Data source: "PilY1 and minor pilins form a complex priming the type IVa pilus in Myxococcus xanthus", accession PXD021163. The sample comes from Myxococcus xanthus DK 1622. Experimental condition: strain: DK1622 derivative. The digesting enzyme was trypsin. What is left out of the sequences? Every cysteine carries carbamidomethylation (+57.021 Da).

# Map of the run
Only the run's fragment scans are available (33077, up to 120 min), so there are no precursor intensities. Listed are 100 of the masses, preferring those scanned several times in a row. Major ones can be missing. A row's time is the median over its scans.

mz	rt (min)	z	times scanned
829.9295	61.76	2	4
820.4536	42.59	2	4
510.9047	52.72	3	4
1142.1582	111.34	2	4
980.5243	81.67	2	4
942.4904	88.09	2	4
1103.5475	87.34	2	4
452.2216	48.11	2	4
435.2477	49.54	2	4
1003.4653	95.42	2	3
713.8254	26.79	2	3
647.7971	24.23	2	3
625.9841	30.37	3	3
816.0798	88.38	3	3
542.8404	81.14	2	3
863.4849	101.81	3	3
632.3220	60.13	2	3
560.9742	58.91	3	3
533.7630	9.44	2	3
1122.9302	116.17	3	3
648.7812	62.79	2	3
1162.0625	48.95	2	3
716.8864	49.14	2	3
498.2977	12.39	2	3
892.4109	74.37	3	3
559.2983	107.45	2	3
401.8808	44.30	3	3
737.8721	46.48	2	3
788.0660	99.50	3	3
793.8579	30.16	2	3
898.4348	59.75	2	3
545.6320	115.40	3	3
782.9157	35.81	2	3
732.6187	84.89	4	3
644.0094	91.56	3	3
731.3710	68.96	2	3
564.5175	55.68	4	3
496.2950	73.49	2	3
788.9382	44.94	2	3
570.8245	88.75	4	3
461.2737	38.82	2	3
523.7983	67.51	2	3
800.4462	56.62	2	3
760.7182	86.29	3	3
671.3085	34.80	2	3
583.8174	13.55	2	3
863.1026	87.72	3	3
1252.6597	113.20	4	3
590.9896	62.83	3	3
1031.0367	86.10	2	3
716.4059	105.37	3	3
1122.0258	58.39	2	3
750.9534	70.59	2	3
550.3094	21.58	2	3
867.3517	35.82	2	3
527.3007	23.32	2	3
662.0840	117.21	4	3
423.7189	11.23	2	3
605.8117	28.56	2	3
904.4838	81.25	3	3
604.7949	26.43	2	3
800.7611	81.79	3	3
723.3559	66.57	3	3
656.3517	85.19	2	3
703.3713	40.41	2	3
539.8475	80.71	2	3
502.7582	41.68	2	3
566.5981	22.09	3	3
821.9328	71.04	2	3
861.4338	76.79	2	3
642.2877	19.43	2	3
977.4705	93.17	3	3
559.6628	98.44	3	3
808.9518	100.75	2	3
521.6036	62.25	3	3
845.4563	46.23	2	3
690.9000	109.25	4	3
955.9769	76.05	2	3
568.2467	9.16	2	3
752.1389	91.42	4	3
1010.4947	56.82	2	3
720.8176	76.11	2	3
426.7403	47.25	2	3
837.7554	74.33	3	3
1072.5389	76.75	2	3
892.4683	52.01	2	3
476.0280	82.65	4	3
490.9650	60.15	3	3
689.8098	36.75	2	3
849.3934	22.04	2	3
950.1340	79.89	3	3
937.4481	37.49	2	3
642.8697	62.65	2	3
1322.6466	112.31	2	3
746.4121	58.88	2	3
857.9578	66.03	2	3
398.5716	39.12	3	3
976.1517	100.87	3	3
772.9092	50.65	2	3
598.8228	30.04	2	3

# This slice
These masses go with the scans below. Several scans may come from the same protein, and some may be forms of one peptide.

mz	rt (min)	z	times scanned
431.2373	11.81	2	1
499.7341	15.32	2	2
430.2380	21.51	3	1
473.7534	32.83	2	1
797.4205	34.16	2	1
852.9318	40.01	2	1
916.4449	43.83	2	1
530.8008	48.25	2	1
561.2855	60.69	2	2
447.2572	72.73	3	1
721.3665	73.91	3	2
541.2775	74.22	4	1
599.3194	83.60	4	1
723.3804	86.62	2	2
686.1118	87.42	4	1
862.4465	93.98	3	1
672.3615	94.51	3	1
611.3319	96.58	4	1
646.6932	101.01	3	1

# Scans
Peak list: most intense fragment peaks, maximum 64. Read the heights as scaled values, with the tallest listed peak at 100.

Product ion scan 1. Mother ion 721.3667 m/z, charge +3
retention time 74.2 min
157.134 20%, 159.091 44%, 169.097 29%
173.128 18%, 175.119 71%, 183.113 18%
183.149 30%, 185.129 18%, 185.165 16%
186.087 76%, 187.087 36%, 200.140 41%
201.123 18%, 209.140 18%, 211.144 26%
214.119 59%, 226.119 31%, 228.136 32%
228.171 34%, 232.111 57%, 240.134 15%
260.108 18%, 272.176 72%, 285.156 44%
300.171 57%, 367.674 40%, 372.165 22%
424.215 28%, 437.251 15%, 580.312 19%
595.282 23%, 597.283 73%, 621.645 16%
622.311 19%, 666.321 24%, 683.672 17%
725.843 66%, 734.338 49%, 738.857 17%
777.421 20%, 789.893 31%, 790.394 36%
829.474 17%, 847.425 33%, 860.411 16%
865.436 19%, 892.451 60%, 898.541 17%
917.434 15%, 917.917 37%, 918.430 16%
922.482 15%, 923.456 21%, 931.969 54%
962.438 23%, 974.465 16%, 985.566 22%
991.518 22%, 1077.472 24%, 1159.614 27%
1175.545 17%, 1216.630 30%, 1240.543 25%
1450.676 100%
Interpreted peaks: [(175.119, "y1 +R"), (437.251, "y3 +YV"), (597.283, "y4 +C"), (734.338, "y5 +H"), (367.674, "y5^2+"), (847.425, "y6 +L"), (424.215, "y6^2+"), (1077.472, "y8 +DD"), (1240.543, "y9 +Y"), (1450.676, "y11 +PL"), (725.843, "y11^2+"), (789.893, "y12^2+ +K"), (931.969, "y15^2+ +GQV"), (621.645, "y15^3+"), (683.672, "y16^3+ +W"), (300.171, "b2 +LW"), (923.456, "y15-NH3^2+"), (272.176, "a2"), (183.149, "int(PL-CO)"), (186.087, "int(GQ)"), (200.140, "int(QV-CO)"), (211.144, "int(PL)"), (228.136, "int(QV)"), (228.171, "int(VK)"), (285.156, "int(GQV)"), (372.165, "int(WGQ)"), (159.091, "immonium W"), (790.394, "y12^2+ M+1")]
Potential peptides:
1. LWGQVKPLYDDLHCYVR	firm, 99%
Source protein: Peptidyl-dipeptidase A (MXAN_3581, Q1D6F2)

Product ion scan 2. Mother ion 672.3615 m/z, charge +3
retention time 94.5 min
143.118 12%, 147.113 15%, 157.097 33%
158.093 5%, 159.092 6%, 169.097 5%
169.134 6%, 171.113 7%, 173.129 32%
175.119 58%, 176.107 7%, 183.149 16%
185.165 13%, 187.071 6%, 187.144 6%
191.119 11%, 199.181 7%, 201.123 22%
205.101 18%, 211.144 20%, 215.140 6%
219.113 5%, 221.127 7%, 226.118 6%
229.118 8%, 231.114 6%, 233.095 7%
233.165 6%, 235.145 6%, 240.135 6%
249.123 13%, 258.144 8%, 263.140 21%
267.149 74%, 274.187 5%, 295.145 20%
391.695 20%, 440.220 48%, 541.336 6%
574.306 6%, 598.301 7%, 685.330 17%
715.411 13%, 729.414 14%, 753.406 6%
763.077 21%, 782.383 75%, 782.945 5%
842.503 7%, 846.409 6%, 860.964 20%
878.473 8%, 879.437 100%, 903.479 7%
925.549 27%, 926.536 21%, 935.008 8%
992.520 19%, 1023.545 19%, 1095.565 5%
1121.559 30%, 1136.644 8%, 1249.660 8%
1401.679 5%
Interpreted peaks: [(175.119, "y1 +R"), (226.118, "y3^2+ +FE"), (598.301, "y4 +F"), (685.330, "y5 +S"), (782.383, "y6 +P"), (391.695, "y6^2+"), (879.437, "y7 +P"), (440.220, "y7^2+"), (992.520, "y8 +L"), (1121.559, "y9 +E"), (1249.660, "y10 +K"), (860.964, "y15^2+"), (295.145, "b2 +FF"), (1023.545, "b9"), (1136.644, "b10 +L"), (158.093, "y1-NH3"), (267.149, "a2"), (143.118, "int(LG-CO)"), (171.113, "int(LG)"), (173.129, "int(SL-CO)"), (183.149, "int(LP-CO)"), (201.123, "int(SL)"), (211.144, "int(LP)"), (221.127, "int(FT-CO)"), (231.114, "int(FT-H2O)"), (240.135, "int(KE-H2O)"), (249.123, "int(FT)"), (258.144, "int(KE)")]
Potential peptides:
1. FFTSLGLKELPPSFFER	firm, 99%
Source protein: Peptidyl-dipeptidase A (MXAN_3581, Q1D6F2)

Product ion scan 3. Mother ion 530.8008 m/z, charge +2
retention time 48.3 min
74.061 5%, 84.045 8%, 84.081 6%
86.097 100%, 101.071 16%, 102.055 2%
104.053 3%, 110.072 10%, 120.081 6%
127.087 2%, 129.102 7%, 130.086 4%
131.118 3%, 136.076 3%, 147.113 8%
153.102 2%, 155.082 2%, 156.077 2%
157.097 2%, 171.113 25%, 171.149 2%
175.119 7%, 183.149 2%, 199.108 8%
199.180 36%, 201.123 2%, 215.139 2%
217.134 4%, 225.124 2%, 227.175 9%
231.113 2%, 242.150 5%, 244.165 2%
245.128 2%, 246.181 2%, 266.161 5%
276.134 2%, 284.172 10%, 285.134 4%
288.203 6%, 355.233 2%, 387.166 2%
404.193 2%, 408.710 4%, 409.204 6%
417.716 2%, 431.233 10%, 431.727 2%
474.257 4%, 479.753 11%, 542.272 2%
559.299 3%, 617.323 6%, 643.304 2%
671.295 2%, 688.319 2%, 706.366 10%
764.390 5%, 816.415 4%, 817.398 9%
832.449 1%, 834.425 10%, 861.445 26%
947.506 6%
Interpreted peaks: [(147.113, "y1 +K"), (284.172, "y2 +H"), (559.299, "y4 +QF"), (706.366, "y5 +F"), (834.425, "y6 +Q"), (417.716, "y6^2+"), (947.506, "y7 +L"), (474.257, "y7^2+"), (227.175, "b2 +IL"), (355.233, "b3 +Q"), (129.102, "y1-H2O"), (130.086, "y1-NH3"), (266.161, "y2-H2O"), (542.272, "y4-NH3"), (817.398, "y6-NH3"), (409.204, "y6-NH3^2+"), (199.180, "a2"), (242.150, "int(LQ)"), (276.134, "int(QF)"), (285.134, "int(FH)"), (404.193, "int(QFQ)"), (84.045, "immonium Q-NH3"), (84.081, "immonium K-NH3"), (86.097, "immonium L/I"), (101.071, "immonium Q"), (110.072, "immonium H"), (120.081, "immonium F")]
Potential peptides:
1. ILQFQFHK	firm, 99%
Source protein: Peptidyl-dipeptidase A (MXAN_3581, Q1D6F2)

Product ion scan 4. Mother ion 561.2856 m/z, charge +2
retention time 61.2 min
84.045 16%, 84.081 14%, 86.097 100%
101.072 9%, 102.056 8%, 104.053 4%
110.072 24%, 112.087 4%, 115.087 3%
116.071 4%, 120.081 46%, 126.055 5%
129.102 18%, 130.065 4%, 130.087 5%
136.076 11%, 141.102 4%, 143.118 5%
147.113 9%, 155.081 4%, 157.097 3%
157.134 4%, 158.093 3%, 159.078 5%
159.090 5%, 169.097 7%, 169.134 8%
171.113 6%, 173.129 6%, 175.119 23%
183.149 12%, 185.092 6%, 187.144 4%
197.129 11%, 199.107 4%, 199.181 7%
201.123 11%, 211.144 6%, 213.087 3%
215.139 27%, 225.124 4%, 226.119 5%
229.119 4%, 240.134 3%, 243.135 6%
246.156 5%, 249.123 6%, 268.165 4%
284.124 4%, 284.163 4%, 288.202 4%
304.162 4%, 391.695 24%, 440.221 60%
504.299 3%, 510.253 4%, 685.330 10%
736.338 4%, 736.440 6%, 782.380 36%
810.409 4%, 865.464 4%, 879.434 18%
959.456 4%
Compared with scan 2, this peptide measures about 893.51 Da lighter. Shared peaks include scan 2's y1, y5, y6, y6^2+, y7 and y7^2+. Shifted by that mass: that scan's b10 to 243.135 (b2 here).
Interpreted peaks: [(175.119, "y1 +R"), (304.162, "y2 +E"), (685.330, "y5 +SFF"), (782.380, "y6 +P"), (391.695, "y6^2+"), (879.434, "y7 +P"), (440.221, "y7^2+"), (243.135, "b2 +EL"), (158.093, "y1-NH3"), (225.124, "b2-H2O"), (102.056, "a1"), (215.139, "a2"), (157.097, "int(PS-CO)"), (183.149, "int(LP-CO)"), (185.092, "int(PS)"), (211.144, "int(LP)"), (84.045, "immonium E-H2O"), (86.097, "immonium L/I"), (112.087, "immonium R-NH3"), (120.081, "immonium F")]
Potential peptides:
1. ELPPSFFER	firm, 99%
Source protein: Peptidyl-dipeptidase A (MXAN_3581, Q1D6F2)

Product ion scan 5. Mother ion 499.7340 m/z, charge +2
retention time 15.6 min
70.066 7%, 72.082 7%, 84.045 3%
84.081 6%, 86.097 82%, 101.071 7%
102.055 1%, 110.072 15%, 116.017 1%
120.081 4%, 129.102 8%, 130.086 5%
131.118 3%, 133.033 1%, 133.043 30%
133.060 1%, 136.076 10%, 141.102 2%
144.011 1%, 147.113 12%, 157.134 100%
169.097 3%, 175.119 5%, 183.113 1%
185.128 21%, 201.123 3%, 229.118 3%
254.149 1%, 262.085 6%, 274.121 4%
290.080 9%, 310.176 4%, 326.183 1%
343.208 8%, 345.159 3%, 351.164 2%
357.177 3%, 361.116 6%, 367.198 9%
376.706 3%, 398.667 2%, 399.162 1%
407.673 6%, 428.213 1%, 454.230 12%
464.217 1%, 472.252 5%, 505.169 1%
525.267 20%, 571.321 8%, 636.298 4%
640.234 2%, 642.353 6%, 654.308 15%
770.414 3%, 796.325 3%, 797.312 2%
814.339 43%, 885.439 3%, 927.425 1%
Interpreted peaks: [(147.113, "y1 +K"), (310.176, "y2 +Y"), (367.198, "y3 +G"), (454.230, "y4 +S"), (525.267, "y5 +A"), (654.308, "y6 +E"), (814.339, "y7 +C"), (407.673, "y7^2+"), (927.425, "y8 +L"), (464.217, "y8^2+"), (185.128, "b2 +AL"), (345.159, "b3 +C"), (129.102, "y1-H2O"), (130.086, "y1-NH3"), (636.298, "y6-H2O"), (796.325, "y7-H2O"), (797.312, "y7-NH3"), (398.667, "y7-H2O^2+"), (399.162, "y7-NH3^2+"), (157.134, "a2"), (262.085, "int(CE-CO)"), (274.121, "int(LC)"), (290.080, "int(CE)"), (361.116, "int(CEA)"), (84.045, "immonium E-H2O"), (84.081, "immonium K-NH3"), (86.097, "immonium L/I"), (102.055, "immonium E"), (133.043, "immonium C(cam)"), (136.076, "immonium Y")]
Potential peptides:
1. ALCEASGYK	firm, 99%
Source protein: Peptidyl-dipeptidase A (MXAN_3581, Q1D6F2)

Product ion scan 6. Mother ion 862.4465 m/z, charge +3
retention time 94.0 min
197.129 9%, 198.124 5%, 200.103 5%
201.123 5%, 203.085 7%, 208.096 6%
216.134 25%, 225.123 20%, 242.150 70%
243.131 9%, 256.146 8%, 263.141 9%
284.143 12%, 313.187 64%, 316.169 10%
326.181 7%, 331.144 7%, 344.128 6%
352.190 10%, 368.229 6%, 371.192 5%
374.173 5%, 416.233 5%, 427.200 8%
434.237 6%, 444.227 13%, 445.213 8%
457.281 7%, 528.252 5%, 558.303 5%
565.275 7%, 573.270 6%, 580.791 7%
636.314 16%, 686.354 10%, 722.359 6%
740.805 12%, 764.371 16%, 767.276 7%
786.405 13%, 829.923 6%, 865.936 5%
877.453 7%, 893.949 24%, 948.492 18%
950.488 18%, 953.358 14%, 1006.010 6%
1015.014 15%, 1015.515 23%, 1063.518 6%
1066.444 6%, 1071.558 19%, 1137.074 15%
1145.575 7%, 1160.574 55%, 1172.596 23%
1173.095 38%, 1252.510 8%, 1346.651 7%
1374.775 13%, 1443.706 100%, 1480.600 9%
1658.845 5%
Interpreted peaks: [(434.237, "y4"), (565.275, "y5 +M"), (636.314, "y6 +A"), (764.371, "y7 +Q"), (877.453, "y8 +L"), (948.492, "y9 +A"), (1063.518, "y10 +D"), (1160.574, "y11 +P"), (580.791, "y11^2+"), (1346.651, "y12 +W"), (1443.706, "y13 +P"), (722.359, "y13^2+"), (786.405, "y14^2+ +K"), (1658.845, "y15 +S"), (829.923, "y15^2+"), (893.949, "y17^2+ +GA"), (950.488, "y18^2+ +L"), (1015.014, "y19^2+ +E"), (1071.558, "y20^2+ +L"), (1137.074, "y21^2+ +M"), (1172.596, "y22^2+ +A"), (242.150, "b2 +LQ"), (313.187, "b3 +A"), (444.227, "b4 +M"), (686.354, "b6 +LE"), (374.173, "y7-NH3^2+"), (1006.010, "y19-H2O^2+"), (225.123, "b2-NH3"), (427.200, "b4-NH3"), (416.233, "a4"), (198.124, "int(SK-H2O)"), (200.103, "int(QA)"), (203.085, "int(AM)"), (216.134, "int(SK)"), (316.169, "int(AML)"), (331.144, "int(QAM)"), (371.192, "int(ELGA)"), (445.213, "int(AMLE)"), (1015.515, "y19^2+ M+1"), (1173.095, "y22^2+ M+1")]
Potential peptides:
1. LQAMLELGASKPWPDALQAMTGTR	firm, 99%
Source protein: Peptidyl-dipeptidase A (MXAN_3581, Q1D6F2)

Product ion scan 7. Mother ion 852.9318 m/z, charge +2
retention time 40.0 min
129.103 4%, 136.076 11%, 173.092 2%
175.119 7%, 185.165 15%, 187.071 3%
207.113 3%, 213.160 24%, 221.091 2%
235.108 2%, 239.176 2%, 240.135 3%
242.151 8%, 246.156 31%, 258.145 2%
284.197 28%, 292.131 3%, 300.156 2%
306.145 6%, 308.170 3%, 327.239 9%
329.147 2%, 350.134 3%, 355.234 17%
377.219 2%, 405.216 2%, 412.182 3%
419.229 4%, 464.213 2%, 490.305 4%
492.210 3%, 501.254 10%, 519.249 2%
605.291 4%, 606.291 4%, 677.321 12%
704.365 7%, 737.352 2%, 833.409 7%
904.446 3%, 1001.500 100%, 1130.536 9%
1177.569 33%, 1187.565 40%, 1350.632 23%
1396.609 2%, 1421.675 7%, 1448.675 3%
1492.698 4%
Interpreted peaks: [(175.119, "y1 +R"), (246.156, "y2 +A"), (519.249, "y5 +TGD"), (606.291, "y6 +S"), (677.321, "y7 +A"), (833.409, "y9 +GV"), (904.446, "y10 +A"), (1001.500, "y11 +P"), (501.254, "y11^2+"), (1130.536, "y12 +E"), (1187.565, "y13 +G"), (1350.632, "y14 +Y"), (1421.675, "y15 +A"), (1492.698, "y16 +A"), (213.160, "b2 +LV"), (284.197, "b3 +A"), (355.234, "b4 +A"), (704.365, "b7 +YGE"), (185.165, "a2"), (327.239, "a4"), (187.071, "int(GE)"), (207.113, "int(AY-CO)"), (221.091, "int(YG)"), (235.108, "int(AY)"), (240.135, "int(VAS-H2O)"), (242.151, "int(VAA)"), (258.145, "int(VAS)"), (292.131, "int(AYG)"), (306.145, "int(AAY)"), (350.134, "int(YGE)"), (405.216, "int(VAAY)"), (136.076, "immonium Y")]
Potential peptides:
1. LVAAYGEPAGVASTGDAR	firm, 99%
Source protein: DNA-3-methyladenine glycosylase II (MXAN_2612, Q1D942)

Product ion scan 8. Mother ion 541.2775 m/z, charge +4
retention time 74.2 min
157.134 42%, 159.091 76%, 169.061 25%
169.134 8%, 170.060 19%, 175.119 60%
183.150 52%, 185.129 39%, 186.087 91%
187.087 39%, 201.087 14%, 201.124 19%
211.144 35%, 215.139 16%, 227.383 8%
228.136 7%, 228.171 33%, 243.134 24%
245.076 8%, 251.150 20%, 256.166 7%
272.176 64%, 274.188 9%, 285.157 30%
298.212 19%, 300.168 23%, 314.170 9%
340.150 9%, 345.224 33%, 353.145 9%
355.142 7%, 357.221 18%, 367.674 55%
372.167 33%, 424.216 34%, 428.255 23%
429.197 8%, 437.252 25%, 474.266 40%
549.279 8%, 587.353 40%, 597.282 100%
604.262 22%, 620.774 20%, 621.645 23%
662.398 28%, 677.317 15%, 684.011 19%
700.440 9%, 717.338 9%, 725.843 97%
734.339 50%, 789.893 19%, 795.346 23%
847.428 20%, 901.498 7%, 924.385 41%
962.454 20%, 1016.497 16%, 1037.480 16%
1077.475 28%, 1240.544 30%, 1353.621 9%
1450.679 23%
The same neutral mass as scan 1, in a different charge state and at about the same time. The peaks in common include that scan's y6, y6^2+, y8, y9, y11, y11^2+, y12^2+ and y15^3+.
Interpreted peaks: [(175.119, "y1 +R"), (274.188, "y2 +V"), (437.252, "y3 +Y"), (597.282, "y4 +C"), (734.339, "y5 +H"), (367.674, "y5^2+"), (847.428, "y6 +L"), (424.216, "y6^2+"), (962.454, "y7 +D"), (1077.475, "y8 +D"), (1240.544, "y9 +Y"), (620.774, "y9^2+"), (1353.621, "y10 +L"), (677.317, "y10^2+"), (1450.679, "y11 +P"), (725.843, "y11^2+"), (789.893, "y12^2+ +K"), (621.645, "y15^3+ +GQV"), (300.168, "b2 +LW"), (1016.497, "y16-NH3^2+"), (272.176, "a2"), (183.150, "int(PL-CO)"), (186.087, "int(GQ)"), (211.144, "int(PL)"), (228.136, "int(QV)"), (228.171, "int(VK)"), (251.150, "int(LH)"), (285.157, "int(GQV)"), (372.167, "int(WGQ)"), (604.262, "int(PLYDD)"), (159.091, "immonium W")]
Potential peptides:
1. LWGQVKPLYDDLHCYVR	firm, 99%
Source protein: Peptidyl-dipeptidase A (MXAN_3581, Q1D6F2)

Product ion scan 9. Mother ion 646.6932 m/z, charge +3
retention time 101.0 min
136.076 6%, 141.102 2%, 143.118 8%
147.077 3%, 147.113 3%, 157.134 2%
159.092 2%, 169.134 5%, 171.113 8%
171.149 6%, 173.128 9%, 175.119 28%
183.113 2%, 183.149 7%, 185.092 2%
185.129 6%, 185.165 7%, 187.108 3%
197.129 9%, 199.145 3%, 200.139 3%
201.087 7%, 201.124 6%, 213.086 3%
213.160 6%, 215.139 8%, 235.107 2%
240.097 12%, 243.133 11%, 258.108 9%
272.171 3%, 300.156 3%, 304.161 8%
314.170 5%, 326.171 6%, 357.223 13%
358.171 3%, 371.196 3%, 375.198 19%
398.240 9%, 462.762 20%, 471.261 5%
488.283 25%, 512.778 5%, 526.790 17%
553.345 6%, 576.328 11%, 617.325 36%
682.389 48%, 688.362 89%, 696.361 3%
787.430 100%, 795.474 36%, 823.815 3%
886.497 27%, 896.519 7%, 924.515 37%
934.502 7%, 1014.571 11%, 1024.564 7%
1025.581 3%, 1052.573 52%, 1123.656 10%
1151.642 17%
Interpreted peaks: [(175.119, "y1 +R"), (304.161, "y2 +E"), (375.198, "y3 +A"), (488.283, "y4 +L"), (617.325, "y5 +E"), (688.362, "y6 +A"), (787.430, "y7 +V"), (886.497, "y8 +V"), (201.124, "b2 +SL"), (357.223, "b3 +R"), (553.345, "b5 +PV"), (682.389, "b6 +E"), (795.474, "b7 +L"), (398.240, "b7^2+"), (924.515, "b8 +E"), (462.762, "b8^2+"), (1052.573, "b9 +Q"), (526.790, "b9^2+"), (1151.642, "b10 +V"), (576.328, "b10^2+"), (358.171, "y3-NH3"), (471.261, "y4-NH3"), (183.113, "b2-H2O"), (173.128, "a2"), (896.519, "a8"), (143.118, "int(VA-CO)"), (157.134, "int(LA-CO)"), (169.134, "int(PV-CO)"), (171.113, "int(VA)"), (171.149, "int(VV-CO)"), (185.129, "int(LA)"), (197.129, "int(PV)"), (199.145, "int(VV)"), (201.087, "int(AE)"), (215.139, "int(EL-CO)"), (240.097, "int(EQ-H2O)"), (243.133, "int(EL)"), (258.108, "int(EQ)"), (300.156, "int(VAE)"), (314.170, "int(AEL)"), (326.171, "int(PVE)"), (371.196, "int(LEQ)"), (696.361, "int(PVELEQ)")]
Potential peptides:
1. SLRPVELEQVVAELAER	firm, 99%
Source protein: Fibronectin-binding protein (MXAN_6301, Q1CYU7)

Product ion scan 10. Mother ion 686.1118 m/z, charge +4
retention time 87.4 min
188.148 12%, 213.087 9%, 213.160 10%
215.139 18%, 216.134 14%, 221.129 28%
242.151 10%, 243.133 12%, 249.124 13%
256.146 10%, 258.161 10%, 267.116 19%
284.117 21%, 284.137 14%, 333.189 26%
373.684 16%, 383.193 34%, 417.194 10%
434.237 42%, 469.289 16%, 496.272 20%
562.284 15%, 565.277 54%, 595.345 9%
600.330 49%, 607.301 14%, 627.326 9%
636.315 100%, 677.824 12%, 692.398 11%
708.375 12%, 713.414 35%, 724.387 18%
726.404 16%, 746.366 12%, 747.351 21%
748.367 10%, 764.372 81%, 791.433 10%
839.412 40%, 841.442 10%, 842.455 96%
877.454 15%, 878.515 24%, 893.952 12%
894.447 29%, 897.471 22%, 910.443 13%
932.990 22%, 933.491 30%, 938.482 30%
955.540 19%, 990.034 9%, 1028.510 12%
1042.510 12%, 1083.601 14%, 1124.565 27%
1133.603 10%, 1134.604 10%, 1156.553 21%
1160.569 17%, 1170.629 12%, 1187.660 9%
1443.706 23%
Against scan 6, this peptide measures about 156.10 Da heavier. The peaks in common include that scan's y4, y5, y6, y7, y8, y11, y13 and y17^2+. Shifted by that mass: that scan's b3 to 469.289 (b4 here), b4 to 600.330 (b5 here), b6 to 842.455 (b7 here).
Interpreted peaks: [(333.189, "y3 +GTR"), (434.237, "y4 +T"), (565.277, "y5 +M"), (636.315, "y6 +A"), (764.372, "y7 +Q"), (877.454, "y8 +L"), (1160.569, "y11 +PDA"), (1443.706, "y13 +PW"), (893.952, "y17^2+"), (469.289, "b4"), (600.330, "b5 +M"), (713.414, "b6 +L"), (842.455, "b7 +E"), (955.540, "b8 +L"), (1083.601, "b10 +GA"), (1170.629, "b11 +S"), (791.433, "b14^2+ +KPW"), (897.471, "b16^2+ +PD"), (932.990, "b17^2+ +A"), (746.366, "y7-H2O"), (747.351, "y7-NH3"), (373.684, "y7-H2O^2+"), (213.087, "int(PD)"), (215.139, "int(LE-CO)"), (216.134, "int(SK)"), (242.151, "int(LQ)"), (243.133, "int(LE)"), (933.491, "b17^2+ M+1")]
Potential peptides:
1. RLQAMLELGASKPWPDALQAMTGTR	firm, 99%
Source protein: Peptidyl-dipeptidase A (MXAN_3581, Q1D6F2)
Likely also present: FTWVDTDFLTK (2+, m/z 686.84): b2 249.124, y6 724.387, y7 839.412, y8 938.482, y9 1124.565

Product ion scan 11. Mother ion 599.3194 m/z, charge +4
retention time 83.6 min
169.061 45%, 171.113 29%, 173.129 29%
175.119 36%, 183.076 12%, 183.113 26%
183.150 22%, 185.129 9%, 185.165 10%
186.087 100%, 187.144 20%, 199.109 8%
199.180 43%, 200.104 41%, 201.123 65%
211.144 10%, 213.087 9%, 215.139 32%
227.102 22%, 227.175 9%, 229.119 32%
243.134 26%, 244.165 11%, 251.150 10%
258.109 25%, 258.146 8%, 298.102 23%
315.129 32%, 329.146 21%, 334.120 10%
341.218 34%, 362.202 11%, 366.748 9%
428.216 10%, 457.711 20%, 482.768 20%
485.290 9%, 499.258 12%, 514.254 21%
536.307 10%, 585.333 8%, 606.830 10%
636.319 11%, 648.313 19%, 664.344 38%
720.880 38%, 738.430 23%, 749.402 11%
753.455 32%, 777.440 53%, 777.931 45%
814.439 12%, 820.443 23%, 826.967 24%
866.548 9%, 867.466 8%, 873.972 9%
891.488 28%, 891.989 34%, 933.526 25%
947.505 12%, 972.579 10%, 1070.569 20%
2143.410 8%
Interpreted peaks: [(362.202, "y4"), (499.258, "y5 +H"), (636.319, "y6 +H"), (749.402, "y7 +L"), (820.443, "y8 +A"), (933.526, "y9 +L"), (1070.569, "y10 +H"), (606.830, "y12^2+ +AA"), (664.344, "y13^2+ +D"), (720.880, "y14^2+ +L"), (777.440, "y15^2+ +L"), (826.967, "y16^2+ +V"), (891.488, "y17^2+ +E"), (186.087, "b2 +GQ"), (315.129, "b3 +E"), (201.123, "y2-NH3"), (258.146, "y3-NH3"), (169.061, "b2-NH3"), (298.102, "b3-NH3"), (814.439, "b16-H2O^2+"), (171.113, "int(VA)"), (185.129, "int(LA)"), (199.180, "int(LL-CO)"), (200.104, "int(AQ)"), (227.175, "int(LL)"), (229.119, "int(EV)"), (251.150, "int(HL)"), (258.109, "int(QE)"), (329.146, "int(AQE)"), (891.989, "y17^2+ M+1")]
Potential peptides:
1. GQEVAQEVLLDAAHLALHHSGAK	firm, 99%
Source protein: Fibronectin-binding protein (MXAN_6301, Q1CYU7)

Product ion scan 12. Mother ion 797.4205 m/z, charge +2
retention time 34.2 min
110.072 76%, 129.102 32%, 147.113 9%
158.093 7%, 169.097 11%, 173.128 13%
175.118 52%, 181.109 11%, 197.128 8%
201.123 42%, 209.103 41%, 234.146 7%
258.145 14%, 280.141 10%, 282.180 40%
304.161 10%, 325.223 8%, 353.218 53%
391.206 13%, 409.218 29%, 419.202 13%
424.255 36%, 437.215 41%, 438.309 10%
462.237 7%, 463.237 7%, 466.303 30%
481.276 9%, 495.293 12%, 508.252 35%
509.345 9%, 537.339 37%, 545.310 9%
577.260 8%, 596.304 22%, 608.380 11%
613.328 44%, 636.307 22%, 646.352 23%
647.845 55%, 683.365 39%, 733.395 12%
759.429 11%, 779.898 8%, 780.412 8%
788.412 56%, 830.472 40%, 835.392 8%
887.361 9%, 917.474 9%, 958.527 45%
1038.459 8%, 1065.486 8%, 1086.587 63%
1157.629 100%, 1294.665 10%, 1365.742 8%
Interpreted peaks: [(175.118, "y1 +R"), (304.161, "y2 +E"), (545.310, "y4 +QI"), (646.352, "y5 +T"), (759.429, "y6 +L"), (830.472, "y7 +A"), (958.527, "y8 +Q"), (1086.587, "y9 +Q"), (1157.629, "y10 +A"), (1294.665, "y11 +H"), (647.845, "y11^2+"), (1365.742, "y12 +A"), (683.365, "y12^2+"), (437.215, "b4"), (508.252, "b5 +A"), (636.307, "b6 +Q"), (835.392, "b8 +QA"), (158.093, "y1-NH3"), (419.202, "b4-H2O"), (201.123, "a2"), (409.218, "a4"), (788.412, "parent-H2O^2+"), (181.109, "int(AH-CO)"), (209.103, "int(AH)"), (280.141, "int(AHA)"), (110.072, "immonium H")]
Potential peptides:
1. EVAHAQQALTQIER	firm, 99%
Source protein: Fibronectin-binding protein (MXAN_6301, Q1CYU7)

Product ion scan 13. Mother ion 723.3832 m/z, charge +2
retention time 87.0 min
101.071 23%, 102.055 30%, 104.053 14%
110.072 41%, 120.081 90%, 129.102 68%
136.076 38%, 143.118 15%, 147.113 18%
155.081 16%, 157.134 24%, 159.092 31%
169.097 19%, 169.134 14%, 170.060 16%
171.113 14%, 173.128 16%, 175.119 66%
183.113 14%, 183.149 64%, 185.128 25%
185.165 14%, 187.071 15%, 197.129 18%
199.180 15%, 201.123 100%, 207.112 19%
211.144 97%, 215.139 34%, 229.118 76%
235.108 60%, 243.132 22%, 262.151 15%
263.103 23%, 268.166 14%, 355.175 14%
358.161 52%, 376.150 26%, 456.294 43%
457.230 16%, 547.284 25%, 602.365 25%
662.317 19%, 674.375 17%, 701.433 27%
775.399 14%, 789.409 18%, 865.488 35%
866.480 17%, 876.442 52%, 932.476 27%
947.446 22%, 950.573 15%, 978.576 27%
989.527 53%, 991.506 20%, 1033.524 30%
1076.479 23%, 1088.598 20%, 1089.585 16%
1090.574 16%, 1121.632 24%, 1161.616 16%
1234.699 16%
Interpreted peaks: [(175.119, "y1 +R"), (262.151, "y2 +S"), (789.409, "y7"), (876.442, "y8 +S"), (989.527, "y9 +L"), (1088.598, "y10 +V"), (229.118, "b2 +DL"), (358.161, "b3 +E"), (457.230, "b4 +V"), (201.123, "a2"), (102.055, "immonium E")]
Potential peptides:
1. DLEVLSDVIAESR	good, 90%
Source protein: Peptidyl-dipeptidase A (MXAN_3581, Q1D6F2)

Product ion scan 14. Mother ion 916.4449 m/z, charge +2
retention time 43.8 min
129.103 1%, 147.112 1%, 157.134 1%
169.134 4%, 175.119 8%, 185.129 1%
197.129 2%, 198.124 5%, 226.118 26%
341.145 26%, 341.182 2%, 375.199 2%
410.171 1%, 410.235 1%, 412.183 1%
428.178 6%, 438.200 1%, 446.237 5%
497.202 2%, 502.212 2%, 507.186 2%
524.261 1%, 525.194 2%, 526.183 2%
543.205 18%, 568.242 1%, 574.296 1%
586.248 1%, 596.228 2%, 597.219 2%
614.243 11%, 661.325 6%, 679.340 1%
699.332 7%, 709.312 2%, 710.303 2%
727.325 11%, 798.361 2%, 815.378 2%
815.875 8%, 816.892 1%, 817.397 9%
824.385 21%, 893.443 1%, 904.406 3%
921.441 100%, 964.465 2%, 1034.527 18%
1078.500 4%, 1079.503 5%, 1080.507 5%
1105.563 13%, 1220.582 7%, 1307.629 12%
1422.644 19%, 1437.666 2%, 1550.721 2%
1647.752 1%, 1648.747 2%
Interpreted peaks: [(175.119, "y1 +R"), (375.199, "y3 +AE"), (446.237, "y4 +A"), (574.296, "y5 +Q"), (661.325, "y6 +S"), (824.385, "y7 +Y"), (921.441, "y8 +P"), (1034.527, "y9 +L"), (1105.563, "y10 +A"), (1220.582, "y11 +D"), (1307.629, "y12 +S"), (1422.644, "y13 +D"), (1550.721, "y14 +Q"), (1647.752, "y15 +P"), (185.129, "b2 +LA"), (410.235, "b4 +PQ"), (727.325, "b7 +DSD"), (798.361, "b8 +A"), (904.406, "y8-NH3"), (815.378, "y15-H2O^2+"), (815.875, "y15-NH3^2+"), (709.312, "b7-H2O"), (710.303, "b7-NH3"), (893.443, "b9-H2O"), (157.134, "a2"), (699.332, "a7"), (198.124, "int(PQ-CO)"), (226.118, "int(PQ)"), (341.145, "int(PQD)"), (412.183, "int(APQD)"), (428.178, "int(PQDS)"), (543.205, "int(PQDSD)"), (614.243, "int(PQDSDA)"), (1648.747, "y15 M+1")]
Potential peptides:
1. LAPQDSDALPYSQAAER	firm, 99%
Source protein: Fibronectin-binding protein (MXAN_6301, Q1CYU7)

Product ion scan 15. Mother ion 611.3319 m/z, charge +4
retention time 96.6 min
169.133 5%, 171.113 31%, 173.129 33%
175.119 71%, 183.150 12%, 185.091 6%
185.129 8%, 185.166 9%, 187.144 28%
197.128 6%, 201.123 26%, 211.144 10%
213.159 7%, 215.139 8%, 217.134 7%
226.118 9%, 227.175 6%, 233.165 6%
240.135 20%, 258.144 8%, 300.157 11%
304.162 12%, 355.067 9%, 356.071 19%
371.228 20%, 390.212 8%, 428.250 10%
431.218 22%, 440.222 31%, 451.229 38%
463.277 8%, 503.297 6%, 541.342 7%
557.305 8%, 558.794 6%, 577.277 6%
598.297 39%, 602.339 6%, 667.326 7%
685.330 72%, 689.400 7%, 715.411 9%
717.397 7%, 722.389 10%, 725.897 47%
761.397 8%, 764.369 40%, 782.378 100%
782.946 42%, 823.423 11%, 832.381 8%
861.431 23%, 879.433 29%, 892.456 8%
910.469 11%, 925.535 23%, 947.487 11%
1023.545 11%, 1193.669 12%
Relative to scan 2, this peptide measures about 427.24 Da heavier. Shared peaks include that scan's y1, y3^2+, y4, y5, y6, y7 and y7^2+. Moved by the same mass: scan 2's b2 to 722.389 (b6 here).
Interpreted peaks: [(175.119, "y1 +R"), (304.162, "y2 +E"), (451.229, "y3 +F"), (226.118, "y3^2+"), (598.297, "y4 +F"), (685.330, "y5 +S"), (782.378, "y6 +P"), (879.433, "y7 +P"), (440.222, "y7^2+"), (171.113, "b2 +LG"), (300.157, "b3 +E"), (428.250, "b4 +K"), (722.389, "b6 +FF"), (823.423, "b7 +T"), (910.469, "b8 +S"), (1023.545, "b9 +L"), (1193.669, "b11 +GL"), (725.897, "b13^2+ +KE"), (667.326, "y5-H2O"), (764.369, "y6-H2O"), (861.431, "y7-H2O"), (431.218, "y7-H2O^2+"), (557.305, "b5-H2O"), (892.456, "b8-H2O"), (717.397, "b13-NH3^2+"), (173.129, "int(SL-CO)"), (183.150, "int(LP-CO)"), (185.091, "int(PS)"), (201.123, "int(SL)"), (211.144, "int(LP)"), (240.135, "int(EK-H2O)"), (258.144, "int(EK)"), (371.228, "int(LKE)")]
Potential peptides:
1. LGEKFFTSLGLKELPPSFFER	firm, 99%
Source protein: Peptidyl-dipeptidase A (MXAN_3581, Q1D6F2)
Likely also present: ASPTTTILVEESVLGWK (3+, m/z 611.00): y3 390.212, y4 503.297, y6 689.400, y8 947.487

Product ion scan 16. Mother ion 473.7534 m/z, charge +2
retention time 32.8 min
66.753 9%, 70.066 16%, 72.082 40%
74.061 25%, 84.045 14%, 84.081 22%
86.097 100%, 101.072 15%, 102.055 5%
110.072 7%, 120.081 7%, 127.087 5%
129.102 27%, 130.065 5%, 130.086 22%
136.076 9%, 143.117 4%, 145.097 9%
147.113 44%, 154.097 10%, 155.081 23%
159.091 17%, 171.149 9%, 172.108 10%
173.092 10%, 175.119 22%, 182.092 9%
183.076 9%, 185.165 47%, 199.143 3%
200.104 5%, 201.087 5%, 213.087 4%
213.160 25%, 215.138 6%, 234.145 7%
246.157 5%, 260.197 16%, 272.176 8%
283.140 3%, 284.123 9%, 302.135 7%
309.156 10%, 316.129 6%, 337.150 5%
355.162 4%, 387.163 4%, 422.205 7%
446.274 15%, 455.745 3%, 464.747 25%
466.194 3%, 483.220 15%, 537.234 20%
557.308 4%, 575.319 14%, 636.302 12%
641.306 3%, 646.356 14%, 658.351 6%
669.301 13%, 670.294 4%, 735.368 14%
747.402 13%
Interpreted peaks: [(147.113, "y1 +K"), (260.197, "y2 +I"), (446.274, "y3 +W"), (575.319, "y4 +E"), (646.356, "y5 +A"), (747.402, "y6 +T"), (200.104, "b2 +QA"), (129.102, "y1-H2O"), (130.086, "y1-NH3"), (557.308, "y4-H2O"), (182.092, "b2-H2O"), (183.076, "b2-NH3"), (283.140, "b3-H2O"), (284.123, "b3-NH3"), (355.162, "b4-NH3"), (483.220, "b5-H2O"), (669.301, "b6-H2O"), (101.072, "a1"), (172.108, "a2"), (464.747, "parent-H2O^2+"), (145.097, "int(AT-CO)"), (155.081, "int(AT-H2O)"), (173.092, "int(AT)"), (201.087, "int(AE)"), (302.135, "int(TAE)"), (316.129, "int(EW)"), (74.061, "immonium T"), (84.045, "immonium E-H2O"), (84.081, "immonium K-NH3"), (86.097, "immonium L/I"), (102.055, "immonium E"), (159.091, "immonium W")]
Potential peptides:
1. QATAEWIK	firm, 99%
Source protein: Peptidyl-dipeptidase A (MXAN_3581, Q1D6F2)

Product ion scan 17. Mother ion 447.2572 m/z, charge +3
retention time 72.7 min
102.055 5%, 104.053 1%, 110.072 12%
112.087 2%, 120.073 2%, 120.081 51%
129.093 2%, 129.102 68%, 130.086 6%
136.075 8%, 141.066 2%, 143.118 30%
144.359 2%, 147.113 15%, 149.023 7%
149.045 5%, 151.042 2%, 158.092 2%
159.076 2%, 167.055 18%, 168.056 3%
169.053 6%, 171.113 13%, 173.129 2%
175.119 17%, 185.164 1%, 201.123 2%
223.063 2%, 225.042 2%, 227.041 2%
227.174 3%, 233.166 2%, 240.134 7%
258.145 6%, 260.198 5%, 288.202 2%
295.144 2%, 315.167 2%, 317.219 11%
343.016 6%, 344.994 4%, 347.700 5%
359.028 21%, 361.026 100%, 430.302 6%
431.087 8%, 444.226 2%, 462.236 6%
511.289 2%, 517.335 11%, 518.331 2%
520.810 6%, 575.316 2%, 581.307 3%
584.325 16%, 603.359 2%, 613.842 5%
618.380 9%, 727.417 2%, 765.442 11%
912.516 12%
Interpreted peaks: [(147.113, "y1 +K"), (260.198, "y2 +L"), (317.219, "y3 +G"), (430.302, "y4 +L"), (517.335, "y5 +S"), (618.380, "y6 +T"), (765.442, "y7 +F"), (912.516, "y8 +F"), (520.810, "y9^2+ +K"), (613.842, "y11^2+ +GE"), (171.113, "b2 +LG"), (575.316, "b5 +EKF"), (129.102, "y1-H2O"), (130.086, "y1-NH3"), (143.118, "a2"), (240.134, "int(SLG-H2O)"), (258.145, "int(SLG)"), (315.167, "int(GEK)"), (462.236, "int(GEKF)"), (102.055, "immonium E"), (120.081, "immonium F")]
Potential peptides:
1. LGEKFFTSLGLK	firm, 99%
Source protein: Peptidyl-dipeptidase A (MXAN_3581, Q1D6F2)

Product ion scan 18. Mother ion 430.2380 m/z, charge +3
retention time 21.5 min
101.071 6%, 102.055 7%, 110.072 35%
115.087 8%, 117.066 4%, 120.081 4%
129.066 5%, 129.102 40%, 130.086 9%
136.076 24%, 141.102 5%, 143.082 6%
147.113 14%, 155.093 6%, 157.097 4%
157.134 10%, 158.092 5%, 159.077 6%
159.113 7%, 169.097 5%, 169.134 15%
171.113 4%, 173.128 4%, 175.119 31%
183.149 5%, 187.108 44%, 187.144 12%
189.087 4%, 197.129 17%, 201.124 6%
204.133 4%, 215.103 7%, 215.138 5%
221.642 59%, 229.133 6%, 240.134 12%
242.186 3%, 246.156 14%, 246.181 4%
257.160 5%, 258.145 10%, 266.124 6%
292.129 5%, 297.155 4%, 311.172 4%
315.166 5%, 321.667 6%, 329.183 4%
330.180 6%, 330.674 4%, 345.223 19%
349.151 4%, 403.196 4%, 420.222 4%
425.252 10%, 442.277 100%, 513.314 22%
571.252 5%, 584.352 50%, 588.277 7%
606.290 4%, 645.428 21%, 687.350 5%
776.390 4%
Interpreted peaks: [(175.119, "y1 +R"), (246.156, "y2 +A"), (345.223, "y3 +V"), (442.277, "y4 +P"), (221.642, "y4^2+"), (513.314, "y5 +A"), (257.160, "y5^2+"), (584.352, "y6 +A"), (258.145, "b2 +EK"), (606.290, "b5 +YQG"), (776.390, "b7 +VA"), (158.092, "y1-NH3"), (229.133, "y2-NH3"), (425.252, "y4-NH3"), (240.134, "b2-H2O"), (403.196, "b3-H2O"), (588.277, "b5-H2O"), (687.350, "b6-H2O"), (102.055, "a1"), (115.087, "int(AA-CO)"), (129.102, "int(GV-CO)"), (141.102, "int(AP-CO)"), (143.082, "int(AA)"), (157.097, "int(GV)"), (169.097, "int(AP)"), (169.134, "int(PV-CO)"), (171.113, "int(VA)"), (197.129, "int(PV)"), (292.129, "int(YQ)"), (349.151, "int(YQG)"), (420.222, "int(KYQ)"), (101.071, "immonium Q"), (136.076, "immonium Y")]
Potential peptides:
1. EKYQGVAAPVAR	firm, 99%
Source protein: Peptidyl-dipeptidase A (MXAN_3581, Q1D6F2)

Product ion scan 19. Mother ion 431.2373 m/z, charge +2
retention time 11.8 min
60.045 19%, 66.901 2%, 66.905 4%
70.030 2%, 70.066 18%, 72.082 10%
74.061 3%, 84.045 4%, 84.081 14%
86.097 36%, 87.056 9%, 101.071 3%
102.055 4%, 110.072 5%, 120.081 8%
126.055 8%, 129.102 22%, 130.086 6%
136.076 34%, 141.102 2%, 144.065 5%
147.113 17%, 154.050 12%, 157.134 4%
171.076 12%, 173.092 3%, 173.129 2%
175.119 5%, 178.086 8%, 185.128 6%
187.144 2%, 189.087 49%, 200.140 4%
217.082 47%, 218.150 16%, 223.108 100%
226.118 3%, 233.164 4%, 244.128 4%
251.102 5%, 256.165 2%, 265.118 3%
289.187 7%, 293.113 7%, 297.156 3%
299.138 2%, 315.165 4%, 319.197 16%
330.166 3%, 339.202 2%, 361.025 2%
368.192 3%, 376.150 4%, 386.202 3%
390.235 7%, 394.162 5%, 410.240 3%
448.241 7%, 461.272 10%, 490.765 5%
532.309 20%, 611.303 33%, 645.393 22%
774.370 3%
Interpreted peaks: [(147.113, "y1 +K"), (218.150, "y2 +A"), (289.187, "y3 +A"), (390.235, "y4 +T"), (461.272, "y5 +A"), (532.309, "y6 +A"), (645.393, "y7 +L"), (217.082, "b2 +SE"), (330.166, "b3 +L"), (129.102, "y1-H2O"), (130.086, "y1-NH3"), (200.140, "y2-H2O"), (60.045, "a1"), (189.087, "a2"), (226.118, "int(AAT-H2O)"), (244.128, "int(AAT)"), (256.165, "int(LAA)"), (315.165, "int(AATA)"), (74.061, "immonium T"), (84.045, "immonium E-H2O"), (84.081, "immonium K-NH3"), (86.097, "immonium L/I"), (102.055, "immonium E")]
Potential peptides:
1. SELAATAAK	firm, 99%
Source protein: Peptidyl-dipeptidase A (MXAN_3581, Q1D6F2)
Likely also present: SYYETAK (2+, m/z 431.20): b2 251.102, y3 319.197, y4 448.241, y5 611.303, y6 774.370

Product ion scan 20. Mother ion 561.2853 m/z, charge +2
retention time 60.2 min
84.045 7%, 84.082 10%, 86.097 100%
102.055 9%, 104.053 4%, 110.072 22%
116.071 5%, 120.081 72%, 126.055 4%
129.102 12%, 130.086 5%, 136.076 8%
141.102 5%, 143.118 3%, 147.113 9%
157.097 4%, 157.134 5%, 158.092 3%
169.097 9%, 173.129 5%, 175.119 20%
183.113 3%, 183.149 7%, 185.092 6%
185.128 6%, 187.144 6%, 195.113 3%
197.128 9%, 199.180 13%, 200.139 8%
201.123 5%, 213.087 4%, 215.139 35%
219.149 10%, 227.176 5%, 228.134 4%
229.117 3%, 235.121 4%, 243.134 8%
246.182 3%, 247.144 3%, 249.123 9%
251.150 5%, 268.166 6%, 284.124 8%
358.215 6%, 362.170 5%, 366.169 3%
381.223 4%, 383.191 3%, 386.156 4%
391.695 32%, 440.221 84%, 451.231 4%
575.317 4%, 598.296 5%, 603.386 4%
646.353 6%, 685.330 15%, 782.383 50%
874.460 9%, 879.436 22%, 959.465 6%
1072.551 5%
Same precursor as scan 4. The peaks in common include that scan's b2, y1, y5, y6, y6^2+, y7 and y7^2+.
Interpreted peaks: [(175.119, "y1 +R"), (451.231, "y3 +FE"), (598.296, "y4 +F"), (685.330, "y5 +S"), (782.383, "y6 +P"), (391.695, "y6^2+"), (879.436, "y7 +P"), (440.221, "y7^2+"), (243.134, "b2 +EL"), (158.092, "y1-NH3"), (102.055, "a1"), (215.139, "a2"), (157.097, "int(PS-CO)"), (185.092, "int(PS)"), (195.113, "int(PP)"), (84.045, "immonium E-H2O"), (86.097, "immonium L/I"), (120.081, "immonium F")]
Potential peptides:
1. ELPPSFFER	firm, 99%
Source protein: Peptidyl-dipeptidase A (MXAN_3581, Q1D6F2)
Likely also present: VFDLATGELR (2+, m/z 560.80): b2 247.144, b3 362.170, y5 575.317, y6 646.353, y8 874.460

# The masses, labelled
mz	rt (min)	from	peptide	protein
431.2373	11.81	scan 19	SELAATAAK	Peptidyl-dipeptidase A (Q1D6F2)
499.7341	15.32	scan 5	ALCEASGYK	Peptidyl-dipeptidase A (Q1D6F2)
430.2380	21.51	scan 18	EKYQGVAAPVAR	Peptidyl-dipeptidase A (Q1D6F2)
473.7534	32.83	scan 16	QATAEWIK	Peptidyl-dipeptidase A (Q1D6F2)
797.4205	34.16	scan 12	EVAHAQQALTQIER	Fibronectin-binding protein (Q1CYU7)
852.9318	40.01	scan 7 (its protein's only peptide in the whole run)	LVAAYGEPAGVASTGDAR	DNA-3-methyladenine glycosylase II (Q1D942) (rests on one peptide)
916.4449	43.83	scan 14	LAPQDSDALPYSQAAER	Fibronectin-binding protein (Q1CYU7)
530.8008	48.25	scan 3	ILQFQFHK	Peptidyl-dipeptidase A (Q1D6F2)
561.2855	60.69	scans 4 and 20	ELPPSFFER	Peptidyl-dipeptidase A (Q1D6F2)
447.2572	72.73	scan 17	LGEKFFTSLGLK	Peptidyl-dipeptidase A (Q1D6F2)
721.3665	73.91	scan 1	LWGQVKPLYDDLHCYVR	Peptidyl-dipeptidase A (Q1D6F2)
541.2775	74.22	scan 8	LWGQVKPLYDDLHCYVR	Peptidyl-dipeptidase A (Q1D6F2)
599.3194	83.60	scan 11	GQEVAQEVLLDAAHLALHHSGAK	Fibronectin-binding protein (Q1CYU7)
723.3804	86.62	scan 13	DLEVLSDVIAESR	Peptidyl-dipeptidase A (Q1D6F2)
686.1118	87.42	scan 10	RLQAMLELGASKPWPDALQAMTGTR	Peptidyl-dipeptidase A (Q1D6F2)
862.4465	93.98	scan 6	LQAMLELGASKPWPDALQAMTGTR	Peptidyl-dipeptidase A (Q1D6F2)
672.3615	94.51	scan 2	FFTSLGLKELPPSFFER	Peptidyl-dipeptidase A (Q1D6F2)
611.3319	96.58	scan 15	LGEKFFTSLGLKELPPSFFER	Peptidyl-dipeptidase A (Q1D6F2)
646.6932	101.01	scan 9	SLRPVELEQVVAELAER	Fibronectin-binding protein (Q1CYU7)

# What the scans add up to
- Scans 1, 2, 3, 4, 5, 6, 8, 10, 13, 15, 16, 17, 18, 19 and 20: 13 peptides of Peptidyl-dipeptidase A (MXAN_3581, Q1D6F2). These scans cover residues 71-78, 143-151, 172-184, 248-264, 330-350, 500-511, 538-554 and 571-595 of its 624 residues.
- Scans 9, 11, 12 and 14: 4 peptides of Fibronectin-binding protein (MXAN_6301, Q1CYU7). These scans cover residues 2-18, 173-189, 313-326 and 406-428 of its 485 residues.